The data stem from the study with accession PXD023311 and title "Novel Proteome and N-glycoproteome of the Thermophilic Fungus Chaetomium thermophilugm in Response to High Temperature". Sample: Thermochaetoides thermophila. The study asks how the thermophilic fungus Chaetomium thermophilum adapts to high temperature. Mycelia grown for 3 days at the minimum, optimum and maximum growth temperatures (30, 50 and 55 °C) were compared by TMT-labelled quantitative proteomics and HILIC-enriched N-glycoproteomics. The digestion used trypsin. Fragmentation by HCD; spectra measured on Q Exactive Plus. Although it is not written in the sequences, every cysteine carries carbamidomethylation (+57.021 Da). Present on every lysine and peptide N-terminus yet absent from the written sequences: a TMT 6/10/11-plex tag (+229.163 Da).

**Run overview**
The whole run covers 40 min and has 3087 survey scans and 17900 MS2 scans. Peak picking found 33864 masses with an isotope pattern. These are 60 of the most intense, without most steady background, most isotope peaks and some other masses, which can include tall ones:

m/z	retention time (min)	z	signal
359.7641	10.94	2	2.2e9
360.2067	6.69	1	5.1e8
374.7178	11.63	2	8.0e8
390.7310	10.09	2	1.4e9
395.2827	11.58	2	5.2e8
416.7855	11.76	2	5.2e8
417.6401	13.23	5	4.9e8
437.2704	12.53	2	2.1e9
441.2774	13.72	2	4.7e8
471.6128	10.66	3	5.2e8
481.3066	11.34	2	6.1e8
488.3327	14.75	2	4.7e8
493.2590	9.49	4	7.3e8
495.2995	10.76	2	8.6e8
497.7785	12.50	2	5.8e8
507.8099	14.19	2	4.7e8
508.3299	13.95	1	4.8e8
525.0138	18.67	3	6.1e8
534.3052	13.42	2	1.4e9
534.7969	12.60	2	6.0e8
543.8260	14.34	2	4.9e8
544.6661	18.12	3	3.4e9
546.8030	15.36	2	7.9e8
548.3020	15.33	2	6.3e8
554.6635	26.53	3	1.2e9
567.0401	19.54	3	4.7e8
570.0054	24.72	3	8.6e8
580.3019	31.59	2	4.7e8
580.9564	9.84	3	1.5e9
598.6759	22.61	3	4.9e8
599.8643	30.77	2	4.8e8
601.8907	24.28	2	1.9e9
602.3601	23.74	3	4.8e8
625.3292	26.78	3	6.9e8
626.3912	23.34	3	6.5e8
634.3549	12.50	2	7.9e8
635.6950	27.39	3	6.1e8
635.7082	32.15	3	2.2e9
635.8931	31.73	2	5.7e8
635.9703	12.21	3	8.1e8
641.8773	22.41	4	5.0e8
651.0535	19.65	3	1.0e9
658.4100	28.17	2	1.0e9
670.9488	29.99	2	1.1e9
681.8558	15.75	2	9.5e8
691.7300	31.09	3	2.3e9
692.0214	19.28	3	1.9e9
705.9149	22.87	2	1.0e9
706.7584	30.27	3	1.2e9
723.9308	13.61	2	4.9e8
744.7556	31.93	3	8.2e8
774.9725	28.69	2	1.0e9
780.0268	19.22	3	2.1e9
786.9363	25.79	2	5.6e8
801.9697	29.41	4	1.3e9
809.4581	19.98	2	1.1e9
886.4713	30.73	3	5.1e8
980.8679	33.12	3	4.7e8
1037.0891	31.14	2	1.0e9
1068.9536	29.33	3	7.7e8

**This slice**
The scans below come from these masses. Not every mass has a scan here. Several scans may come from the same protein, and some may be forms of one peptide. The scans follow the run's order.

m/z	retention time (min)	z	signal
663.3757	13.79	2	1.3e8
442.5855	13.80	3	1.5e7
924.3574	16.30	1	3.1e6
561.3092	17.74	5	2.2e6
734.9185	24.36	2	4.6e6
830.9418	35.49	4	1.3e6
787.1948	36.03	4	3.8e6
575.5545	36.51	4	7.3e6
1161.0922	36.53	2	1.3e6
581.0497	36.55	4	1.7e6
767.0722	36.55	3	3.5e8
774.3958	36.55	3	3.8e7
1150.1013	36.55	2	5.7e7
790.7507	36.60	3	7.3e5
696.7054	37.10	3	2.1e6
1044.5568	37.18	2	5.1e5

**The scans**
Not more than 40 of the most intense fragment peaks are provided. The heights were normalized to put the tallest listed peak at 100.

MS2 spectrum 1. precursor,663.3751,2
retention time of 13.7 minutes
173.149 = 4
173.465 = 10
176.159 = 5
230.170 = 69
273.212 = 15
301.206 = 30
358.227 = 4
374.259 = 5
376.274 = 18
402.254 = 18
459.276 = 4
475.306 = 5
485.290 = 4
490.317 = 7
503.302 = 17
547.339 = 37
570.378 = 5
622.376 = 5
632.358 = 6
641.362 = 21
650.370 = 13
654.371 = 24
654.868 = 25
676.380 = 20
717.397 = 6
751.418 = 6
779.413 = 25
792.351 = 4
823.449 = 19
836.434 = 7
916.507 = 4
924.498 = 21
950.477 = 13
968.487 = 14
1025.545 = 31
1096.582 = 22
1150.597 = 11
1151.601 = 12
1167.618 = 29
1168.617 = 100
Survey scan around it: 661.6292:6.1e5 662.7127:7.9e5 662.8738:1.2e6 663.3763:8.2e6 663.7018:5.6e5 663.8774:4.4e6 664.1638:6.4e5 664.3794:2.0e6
Best match: ATTFEGNK (0.99)
Source protein: 6-phosphogluconate dehydrogenase, decarboxylating (CTHT_0060270, G0SEZ8, Chaetomium thermophilum)
Ions assigned:
- 230.170: cleaved tag
- 273.212: a1+
- 301.206: b1+
- 374.259: a2+
- 376.274: y1+
- 402.254: b2+
- 475.306: a3+
- 485.290: b3-H2O+
- 490.317: y2+
- 503.302: b3+
- 547.339: y3+
- 622.376: a4+
- 632.358: b4-H2O+
- 650.370: b4+
- 654.371: precursor-H2O++
- 654.868: precursor-NH3++
- 676.380: y4+
- 751.418: a5+
- 779.413: b5+
- 823.449: y5+
- 836.434: b6+
- 924.498: y6+
- 950.477: b7+
- 1025.545: y7+

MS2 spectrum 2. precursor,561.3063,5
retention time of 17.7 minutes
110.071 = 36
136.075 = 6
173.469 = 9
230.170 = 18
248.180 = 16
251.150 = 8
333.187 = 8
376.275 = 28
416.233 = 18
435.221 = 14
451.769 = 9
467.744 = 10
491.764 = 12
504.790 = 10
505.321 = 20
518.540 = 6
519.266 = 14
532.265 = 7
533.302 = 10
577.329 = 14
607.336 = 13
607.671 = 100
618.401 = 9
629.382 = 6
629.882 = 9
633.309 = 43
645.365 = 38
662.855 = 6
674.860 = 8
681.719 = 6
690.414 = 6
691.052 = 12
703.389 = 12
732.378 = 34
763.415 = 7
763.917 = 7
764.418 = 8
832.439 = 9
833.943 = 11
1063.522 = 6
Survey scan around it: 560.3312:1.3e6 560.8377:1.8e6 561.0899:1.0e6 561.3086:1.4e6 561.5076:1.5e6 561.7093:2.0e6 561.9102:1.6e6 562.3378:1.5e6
Best match: AN(deam)EKYPADKDIHVNWTGR (0.98)
Source protein: 6-phosphogluconate dehydrogenase, decarboxylating (CTHT_0060270, G0SEZ8, Chaetomium thermophilum)
Ions assigned:
- 110.071: imm H
- 136.075: imm Y
- 230.170: cleaved tag
- 251.150: int(IH)
- 333.187: y3+
- 416.233: b2+
- 435.221: y7++
- 451.769: b4++
- 491.764: y8++
- 519.266: y4+
- 533.302: b5++
- 607.671: b10+++
- 633.309: y5+
- 645.365: b11+++
- 674.860: b8++
- 691.052: b12+++
- 732.378: y6+

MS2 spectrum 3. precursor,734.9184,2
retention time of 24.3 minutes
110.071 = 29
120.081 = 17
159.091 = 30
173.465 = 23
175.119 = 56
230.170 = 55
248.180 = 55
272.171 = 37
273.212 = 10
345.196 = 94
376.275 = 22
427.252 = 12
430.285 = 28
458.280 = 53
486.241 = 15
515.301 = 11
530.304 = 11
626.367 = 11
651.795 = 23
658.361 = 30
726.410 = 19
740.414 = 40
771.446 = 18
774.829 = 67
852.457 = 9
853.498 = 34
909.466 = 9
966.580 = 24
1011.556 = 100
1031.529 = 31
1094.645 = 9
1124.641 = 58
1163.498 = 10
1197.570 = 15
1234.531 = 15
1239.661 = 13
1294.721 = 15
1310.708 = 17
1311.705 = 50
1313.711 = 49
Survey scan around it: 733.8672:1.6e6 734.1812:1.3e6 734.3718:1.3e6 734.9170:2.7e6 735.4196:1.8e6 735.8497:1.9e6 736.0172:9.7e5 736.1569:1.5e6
Best match: DLPANLLQAQ(deam)R (0.95)
Source protein: 6-phosphogluconate dehydrogenase, decarboxylating (CTHT_0060270, G0SEZ8, Chaetomium thermophilum)
Ions assigned:
- 175.119: y1+
- 230.170: cleaved tag
- 345.196: b1+
- 430.285: a2+
- 458.280: b2+
- 626.367: b4+
- 726.410: precursor-NH3++
- 740.414: b5+
- 853.498: b6+
- 966.580: b7+
- 1011.556: y9+
- 1094.645: b8+
- 1124.641: y10+
- 1294.721: b10+

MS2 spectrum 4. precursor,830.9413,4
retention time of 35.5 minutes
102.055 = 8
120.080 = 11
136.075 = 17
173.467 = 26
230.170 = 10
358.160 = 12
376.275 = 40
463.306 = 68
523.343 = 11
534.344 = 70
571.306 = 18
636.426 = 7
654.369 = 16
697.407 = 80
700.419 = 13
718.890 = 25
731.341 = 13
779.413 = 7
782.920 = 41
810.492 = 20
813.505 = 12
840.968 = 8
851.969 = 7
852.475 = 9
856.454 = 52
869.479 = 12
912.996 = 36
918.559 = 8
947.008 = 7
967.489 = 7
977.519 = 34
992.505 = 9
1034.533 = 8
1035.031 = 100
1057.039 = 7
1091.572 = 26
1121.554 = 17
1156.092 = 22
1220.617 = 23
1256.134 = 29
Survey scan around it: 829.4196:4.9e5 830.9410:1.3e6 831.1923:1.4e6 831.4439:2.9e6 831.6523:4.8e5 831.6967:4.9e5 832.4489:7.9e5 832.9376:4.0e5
Best match: ATTFEGNKEQFLEDLEQ(deam)ALYASK (0.95)
Source protein: 6-phosphogluconate dehydrogenase, decarboxylating (CTHT_0060270, G0SEZ8, Chaetomium thermophilum)
Ions assigned:
- 102.055: imm E
- 120.080: imm F
- 136.075: imm Y
- 230.170: cleaved tag
- 358.160: int(LED)
- 376.275: y1+
- 463.306: y2+
- 534.344: y3+
- 654.369: b8++
- 697.407: y4+
- 718.890: b9++
- 779.413: b5+
- 782.920: b10++
- 810.492: y5+
- 856.454: b11++
- 912.996: b12++
- 977.519: b13++
- 1035.031: b14++
- 1091.572: b15++
- 1156.092: b16++
- 1220.617: b17++
- 1256.134: b18++

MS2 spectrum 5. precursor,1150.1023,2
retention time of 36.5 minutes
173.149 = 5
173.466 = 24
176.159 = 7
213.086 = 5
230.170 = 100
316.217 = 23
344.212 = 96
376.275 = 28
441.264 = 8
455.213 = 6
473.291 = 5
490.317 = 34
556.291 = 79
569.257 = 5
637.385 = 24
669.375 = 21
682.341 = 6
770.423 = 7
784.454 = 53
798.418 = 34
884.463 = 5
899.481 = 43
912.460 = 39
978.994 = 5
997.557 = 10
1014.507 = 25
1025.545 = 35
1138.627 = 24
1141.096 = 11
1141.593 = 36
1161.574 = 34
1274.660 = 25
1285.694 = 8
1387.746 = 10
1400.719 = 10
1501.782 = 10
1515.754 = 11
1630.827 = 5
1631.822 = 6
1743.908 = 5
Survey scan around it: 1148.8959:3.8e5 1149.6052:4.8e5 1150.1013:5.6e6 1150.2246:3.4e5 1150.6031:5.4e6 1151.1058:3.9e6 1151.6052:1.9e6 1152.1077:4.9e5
Best match: NPDLENLLFDDFFNK (0.99)
Source protein: 6-phosphogluconate dehydrogenase, decarboxylating (CTHT_0060270, G0SEZ8, Chaetomium thermophilum)
Ions assigned:
- 213.086: int(PD)
- 230.170: cleaved tag
- 316.217: a1+
- 344.212: b1+
- 376.275: y1+
- 441.264: b2+
- 455.213: int(PDLE)
- 473.291: y2-NH3+
- 490.317: y2+
- 556.291: b3+
- 569.257: int(PDLEN)
- 637.385: y3+
- 669.375: b4+
- 682.341: int(PDLENL)
- 770.423: a5+
- 784.454: y4+
- 798.418: b5+
- 884.463: a6+
- 899.481: y5+
- 912.460: b6+
- 1014.507: y6+
- 1025.545: b7+
- 1138.627: b8+
- 1141.096: precursor-H2O++
- 1141.593: precursor-NH3++
- 1161.574: y7+
- 1274.660: y8+
- 1285.694: b9+
- 1387.746: y9+
- 1400.719: b10+
- 1501.782: y10+
- 1515.754: b11+
- 1630.827: y11+
- 1631.822: y11+ isotope
- 1743.908: y12+

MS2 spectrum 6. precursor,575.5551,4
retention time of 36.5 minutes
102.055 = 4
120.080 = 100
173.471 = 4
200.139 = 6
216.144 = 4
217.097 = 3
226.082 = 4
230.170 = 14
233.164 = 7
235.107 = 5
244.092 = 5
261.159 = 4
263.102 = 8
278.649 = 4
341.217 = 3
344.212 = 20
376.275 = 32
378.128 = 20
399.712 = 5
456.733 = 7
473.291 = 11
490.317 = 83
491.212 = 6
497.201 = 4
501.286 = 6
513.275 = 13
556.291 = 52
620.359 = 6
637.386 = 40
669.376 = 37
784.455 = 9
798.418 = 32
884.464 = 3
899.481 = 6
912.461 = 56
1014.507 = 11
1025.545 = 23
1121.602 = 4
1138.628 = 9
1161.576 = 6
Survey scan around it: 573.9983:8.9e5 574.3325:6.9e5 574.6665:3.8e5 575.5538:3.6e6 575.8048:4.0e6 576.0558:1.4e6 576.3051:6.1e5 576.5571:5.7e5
Same neutral mass as scan 5, in a different charge state and at about the same time. Recurring here: scan 5's b8+, y1+, y2+, y3+, y4+, y5+, y6+ and y7+.
Best match: NPDLENLLFDDFFNK (0.99)
Source protein: 6-phosphogluconate dehydrogenase, decarboxylating (CTHT_0060270, G0SEZ8, Chaetomium thermophilum)
Ions assigned:
- 102.055: imm E
- 120.080: imm F
- 226.082: int(EN-H2O)
- 230.170: cleaved tag
- 233.164: int(LF-CO)
- 235.107: int(FD-CO)
- 244.092: int(EN)
- 261.159: int(LF)
- 263.102: int(FD)
- 341.217: int(NLL)
- 344.212: b1+
- 376.275: y1+
- 378.128: int(FDD)
- 473.291: y2-NH3+
- 490.317: y2+
- 491.212: int(LFDD)
- 556.291: b3+
- 620.359: y3-NH3+
- 637.386: y3+
- 669.376: b4+
- 784.455: y4+
- 798.418: b5+
- 884.464: a6+
- 899.481: y5+
- 912.461: b6+
- 1014.507: y6+
- 1025.545: b7+
- 1121.602: b8-NH3+
- 1138.628: b8+
- 1161.576: y7+

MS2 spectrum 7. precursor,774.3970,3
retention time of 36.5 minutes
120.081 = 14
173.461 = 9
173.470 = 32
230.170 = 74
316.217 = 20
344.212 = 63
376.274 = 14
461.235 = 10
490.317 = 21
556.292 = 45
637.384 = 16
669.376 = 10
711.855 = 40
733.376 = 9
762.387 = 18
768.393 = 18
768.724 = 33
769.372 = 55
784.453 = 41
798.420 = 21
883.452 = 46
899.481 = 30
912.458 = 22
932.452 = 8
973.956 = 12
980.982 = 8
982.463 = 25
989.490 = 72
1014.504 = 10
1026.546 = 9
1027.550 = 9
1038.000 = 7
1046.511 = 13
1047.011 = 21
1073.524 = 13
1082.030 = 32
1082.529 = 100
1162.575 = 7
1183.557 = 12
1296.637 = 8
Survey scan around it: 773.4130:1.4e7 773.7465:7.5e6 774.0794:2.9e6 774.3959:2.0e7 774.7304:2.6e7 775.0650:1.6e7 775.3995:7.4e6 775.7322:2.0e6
Relative to scan 6, the neutral mass is about 21.98 Da heavier. The peaks in common include that scan's b3+, b4+, b5+, b6+, y1+, y2+, y3+ and y4+. Shifted by that mass: that scan's y7+ to 1183.557.
Best match: NPDLENLLFDDFFNK + a sodium ion in place of a proton (+21.982 Da) (site open) (0.90)
Source protein: 6-phosphogluconate dehydrogenase, decarboxylating (CTHT_0060270, G0SEZ8, Chaetomium thermophilum)
Ions assigned:
- 120.081: imm F
- 230.170: cleaved tag
- 316.217: a1+
- 344.212: b1+
- 376.274: y1+
- 461.235: y5++
- 490.317: y2+
- 556.292: b3+
- 637.384: y3+
- 669.376: b4+
- 762.387: y10++
- 768.393: precursor-H2O+++
- 768.724: precursor-NH3+++
- 784.453: y4+
- 798.420: b5+
- 883.452: y12++
- 912.458: b6+
- 932.452: y13-NH3++
- 980.982: y14-NH3++
- 989.490: y14++
- 1183.557: y7+
- 1296.637: y8+

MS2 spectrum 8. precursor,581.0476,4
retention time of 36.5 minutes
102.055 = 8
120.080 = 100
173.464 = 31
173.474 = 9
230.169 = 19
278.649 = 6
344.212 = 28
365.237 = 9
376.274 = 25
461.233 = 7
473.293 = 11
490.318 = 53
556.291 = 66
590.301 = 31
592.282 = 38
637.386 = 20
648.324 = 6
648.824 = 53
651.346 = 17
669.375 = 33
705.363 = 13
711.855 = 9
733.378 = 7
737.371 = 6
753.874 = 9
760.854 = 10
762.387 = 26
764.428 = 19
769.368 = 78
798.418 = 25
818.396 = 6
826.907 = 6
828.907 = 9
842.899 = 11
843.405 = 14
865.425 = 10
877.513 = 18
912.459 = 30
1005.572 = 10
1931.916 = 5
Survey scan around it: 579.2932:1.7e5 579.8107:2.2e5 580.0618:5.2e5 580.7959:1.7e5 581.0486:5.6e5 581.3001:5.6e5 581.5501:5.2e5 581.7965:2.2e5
Same neutral mass as scan 7, in a different charge state and at about the same time. A modification may sit on another residue here, which would move the fragments between the two sites. Recurring here: scan 7's b3+, b4+, b5+, b6+, y1+, y2+, y3+ and y10++.
Best match: NPDLENLLFDDFFNK with a sodium ion in place of a proton (+21.982 Da) (unlocalised) (0.90)
Source protein: 6-phosphogluconate dehydrogenase, decarboxylating (CTHT_0060270, G0SEZ8, Chaetomium thermophilum)
Ions assigned:
- 102.055: imm E
- 120.080: imm F
- 230.169: cleaved tag
- 344.212: b1+
- 376.274: y1+
- 473.293: y2-NH3+
- 490.318: y2+
- 556.291: b3+
- 592.282: y7++
- 637.386: y3+
- 648.824: y8++
- 669.375: b4+
- 705.363: y9++
- 753.874: y10-NH3++
- 762.387: y10++
- 798.418: b5+
- 818.396: y11-NH3++
- 826.907: y11++
- 912.459: b6+

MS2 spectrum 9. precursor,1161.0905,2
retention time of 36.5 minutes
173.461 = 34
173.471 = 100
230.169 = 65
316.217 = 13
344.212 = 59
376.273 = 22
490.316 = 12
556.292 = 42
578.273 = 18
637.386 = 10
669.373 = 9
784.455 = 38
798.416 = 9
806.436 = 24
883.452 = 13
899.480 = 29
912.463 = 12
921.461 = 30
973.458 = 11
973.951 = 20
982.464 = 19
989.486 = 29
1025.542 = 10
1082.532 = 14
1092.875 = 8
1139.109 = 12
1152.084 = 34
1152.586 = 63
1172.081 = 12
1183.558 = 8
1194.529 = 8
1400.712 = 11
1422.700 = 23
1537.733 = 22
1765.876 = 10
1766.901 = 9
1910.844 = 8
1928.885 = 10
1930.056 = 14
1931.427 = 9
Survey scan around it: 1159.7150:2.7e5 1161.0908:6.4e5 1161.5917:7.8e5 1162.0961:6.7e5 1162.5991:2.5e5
Same neutral mass as scan 7, in a different charge state and at about the same time. A modification may sit on another residue here, which would move the fragments between the two sites. Recurring here: that scan's b6+, y1+, y2+, y3+, y4+, y7+, y12++ and y14++.
Best match: NPDLENLLFDDFFNK + a sodium ion in place of a proton (+21.982 Da) (site open) (0.90)
Source protein: 6-phosphogluconate dehydrogenase, decarboxylating (CTHT_0060270, G0SEZ8, Chaetomium thermophilum)
Ions assigned:
- 230.169: cleaved tag
- 316.217: a1+
- 344.212: b1+
- 376.273: y1+
- 490.316: y2+
- 556.292: b3+
- 637.386: y3+
- 669.373: b4+
- 784.455: y4+
- 798.416: b5+
- 883.452: y12++
- 899.480: y5+
- 912.463: b6+
- 989.486: y14++
- 1025.542: b7+
- 1152.084: precursor-H2O++
- 1152.586: precursor-NH3++
- 1183.558: y7+
- 1422.700: b10+
- 1537.733: b11+
- 1765.876: y12+
- 1928.885: b14-NH3+

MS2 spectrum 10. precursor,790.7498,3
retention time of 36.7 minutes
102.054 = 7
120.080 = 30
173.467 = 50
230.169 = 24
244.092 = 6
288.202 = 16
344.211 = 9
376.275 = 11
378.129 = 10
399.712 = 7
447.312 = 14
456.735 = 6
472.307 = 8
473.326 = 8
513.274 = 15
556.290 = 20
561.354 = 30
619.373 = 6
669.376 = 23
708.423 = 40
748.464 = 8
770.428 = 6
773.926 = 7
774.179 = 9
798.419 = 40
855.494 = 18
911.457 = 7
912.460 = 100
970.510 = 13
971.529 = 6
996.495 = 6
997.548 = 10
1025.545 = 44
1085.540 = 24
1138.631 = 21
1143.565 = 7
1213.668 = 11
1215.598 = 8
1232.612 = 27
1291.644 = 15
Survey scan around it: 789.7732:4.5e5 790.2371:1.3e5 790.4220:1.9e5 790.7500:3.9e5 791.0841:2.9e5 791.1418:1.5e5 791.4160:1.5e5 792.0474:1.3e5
Against scan 6, the neutral mass is about 71.04 Da heavier. Recurring here: that scan's b1+, b3+, b4+, b5+, b6+, b7+ and b8+. Shifted by that mass: scan 6's y1+ to 447.312 (y2+ here), y2+ to 561.354 (y3+ here), y3+ to 708.423 (y4+ here), y4+ to 855.494 (y5+ here), y5+ to 970.510 (y6+ here).
Best match: NPDLENLLFDDFFNKA (0.99)
Source protein: 6-phosphogluconate dehydrogenase, decarboxylating (CTHT_0060270, G0SEZ8, Chaetomium thermophilum)
Ions assigned:
- 102.054: imm E
- 120.080: imm F
- 230.169: cleaved tag
- 244.092: int(EN)
- 344.211: b1+
- 378.129: int(FDD)
- 447.312: y2+
- 472.307: int(NK)
- 556.290: b3+
- 561.354: y3+
- 619.373: int(FNK)
- 669.376: b4+
- 708.423: y4+
- 770.428: a5+
- 798.419: b5+
- 855.494: y5+
- 912.460: b6+
- 970.510: y6+
- 997.548: a7+
- 1025.545: b7+
- 1085.540: y7+
- 1138.631: b8+
- 1232.612: y8+

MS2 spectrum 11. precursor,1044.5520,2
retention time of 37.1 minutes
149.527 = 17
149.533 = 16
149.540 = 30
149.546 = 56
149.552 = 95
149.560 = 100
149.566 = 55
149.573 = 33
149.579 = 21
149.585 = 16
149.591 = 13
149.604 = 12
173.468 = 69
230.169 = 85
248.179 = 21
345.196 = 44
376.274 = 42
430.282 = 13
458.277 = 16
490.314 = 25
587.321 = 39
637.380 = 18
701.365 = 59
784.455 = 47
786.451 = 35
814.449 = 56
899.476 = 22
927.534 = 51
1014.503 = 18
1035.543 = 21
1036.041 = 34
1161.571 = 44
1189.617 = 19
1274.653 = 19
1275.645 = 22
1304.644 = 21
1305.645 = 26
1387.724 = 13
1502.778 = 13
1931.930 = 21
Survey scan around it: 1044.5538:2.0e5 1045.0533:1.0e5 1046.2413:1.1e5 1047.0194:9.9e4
Compared with scan 5, this peptide measures about 211.10 Da lighter. The peaks in common include scan 5's y2+, y3+, y4+, y5+, y6+, y7+, y8+ and y9+. Moved by the same mass: that scan's b3+ to 345.196 (b1+ here), b4+ to 458.277 (b2+ here), b5+ to 587.321 (b3+ here), b6+ to 701.365 (b4+ here), b7+ to 814.449 (b5+ here).
Best match: DLENLLFDDFFNK (0.99)
Source protein: 6-phosphogluconate dehydrogenase, decarboxylating (CTHT_0060270, G0SEZ8, Chaetomium thermophilum)
Ions assigned:
- 230.169: cleaved tag
- 345.196: b1+
- 376.274: y1+
- 430.282: a2+
- 458.277: b2+
- 490.314: y2+
- 587.321: b3+
- 637.380: y3+
- 701.365: b4+
- 784.455: y4+
- 786.451: a5+
- 814.449: b5+
- 899.476: y5+
- 927.534: b6+
- 1014.503: y6+
- 1035.543: precursor-H2O++
- 1036.041: precursor-NH3++
- 1161.571: y7+
- 1189.617: b8+
- 1274.653: y8+
- 1304.644: b9+
- 1305.645: b9+ isotope
- 1387.724: y9+

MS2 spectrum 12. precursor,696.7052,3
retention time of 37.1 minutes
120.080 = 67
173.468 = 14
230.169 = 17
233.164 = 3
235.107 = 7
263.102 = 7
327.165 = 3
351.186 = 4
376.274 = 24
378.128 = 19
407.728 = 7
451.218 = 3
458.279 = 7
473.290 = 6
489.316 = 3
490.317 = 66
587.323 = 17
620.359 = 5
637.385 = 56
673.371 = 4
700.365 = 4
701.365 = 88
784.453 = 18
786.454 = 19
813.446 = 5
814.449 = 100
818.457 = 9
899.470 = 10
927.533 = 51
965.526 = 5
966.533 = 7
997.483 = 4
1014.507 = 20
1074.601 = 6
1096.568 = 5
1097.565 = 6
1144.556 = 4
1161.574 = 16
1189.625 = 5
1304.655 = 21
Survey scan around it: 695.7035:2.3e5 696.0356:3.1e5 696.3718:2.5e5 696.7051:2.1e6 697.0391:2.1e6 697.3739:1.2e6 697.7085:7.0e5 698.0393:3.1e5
The same neutral mass as scan 11, in a different charge state and at about the same time. Recurring here: scan 11's b8+, b9+, y1+, y2+, y3+, y4+, y6+ and y7+.
Best match: DLENLLFDDFFNK (0.99)
Source protein: 6-phosphogluconate dehydrogenase, decarboxylating (CTHT_0060270, G0SEZ8, Chaetomium thermophilum)
Ions assigned:
- 120.080: imm F
- 230.169: cleaved tag
- 235.107: int(FD-CO)
- 263.102: int(FD)
- 376.274: y1+
- 378.128: int(FDD)
- 458.279: b2+
- 473.290: y2-NH3+
- 490.317: y2+
- 587.323: b3+
- 620.359: y3-NH3+
- 637.385: y3+
- 673.371: a4+
- 701.365: b4+
- 784.453: y4+
- 786.454: a5+
- 814.449: b5+
- 927.533: b6+
- 997.483: y6-NH3+
- 1014.507: y6+
- 1074.601: b7+
- 1144.556: y7-NH3+
- 1161.574: y7+
- 1189.625: b8+
- 1304.655: b9+

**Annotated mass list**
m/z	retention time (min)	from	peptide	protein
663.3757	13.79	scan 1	ATTFEGNK	6-phosphogluconate dehydrogenase, decarboxylating (G0SEZ8)
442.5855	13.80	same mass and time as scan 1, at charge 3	ATTFEGNK	6-phosphogluconate dehydrogenase, decarboxylating (G0SEZ8)
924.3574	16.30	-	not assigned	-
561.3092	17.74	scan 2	AN(deam)EKYPADKDIHVNWTGR	6-phosphogluconate dehydrogenase, decarboxylating (G0SEZ8)
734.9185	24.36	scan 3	DLPANLLQAQ(deam)R	6-phosphogluconate dehydrogenase, decarboxylating (G0SEZ8)
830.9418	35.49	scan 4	ATTFEGNKEQFLEDLEQ(deam)ALYASK	6-phosphogluconate dehydrogenase, decarboxylating (G0SEZ8)
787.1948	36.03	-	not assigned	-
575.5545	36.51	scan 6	NPDLENLLFDDFFNK	6-phosphogluconate dehydrogenase, decarboxylating (G0SEZ8)
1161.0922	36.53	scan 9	NPDLENLLFDDFFNK with a sodium ion in place of a proton (+21.982 Da) (unlocalised)	6-phosphogluconate dehydrogenase, decarboxylating (G0SEZ8)
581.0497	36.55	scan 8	NPDLENLLFDDFFNK plus a sodium ion in place of a proton (+21.982 Da), site not determined	6-phosphogluconate dehydrogenase, decarboxylating (G0SEZ8)
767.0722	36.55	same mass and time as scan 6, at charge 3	NPDLENLLFDDFFNK	6-phosphogluconate dehydrogenase, decarboxylating (G0SEZ8)
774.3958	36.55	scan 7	NPDLENLLFDDFFNK with a sodium ion in place of a proton (+21.982 Da) (unlocalised)	6-phosphogluconate dehydrogenase, decarboxylating (G0SEZ8)
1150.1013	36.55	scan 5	NPDLENLLFDDFFNK	6-phosphogluconate dehydrogenase, decarboxylating (G0SEZ8)
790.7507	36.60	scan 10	NPDLENLLFDDFFNKA	6-phosphogluconate dehydrogenase, decarboxylating (G0SEZ8)
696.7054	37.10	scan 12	DLENLLFDDFFNK	6-phosphogluconate dehydrogenase, decarboxylating (G0SEZ8)
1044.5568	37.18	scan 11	DLENLLFDDFFNK	6-phosphogluconate dehydrogenase, decarboxylating (G0SEZ8)

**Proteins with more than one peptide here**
- Scans 1, 2, 3, 4, 5, 6, 7, 8, 9, 10, 11 and 12: 7 peptides of 6-phosphogluconate dehydrogenase, decarboxylating (CTHT_0060270, G0SEZ8, Chaetomium thermophilum). These scans cover residues 347-369, 421-436, 475-485 and 500-517 of its 528 residues.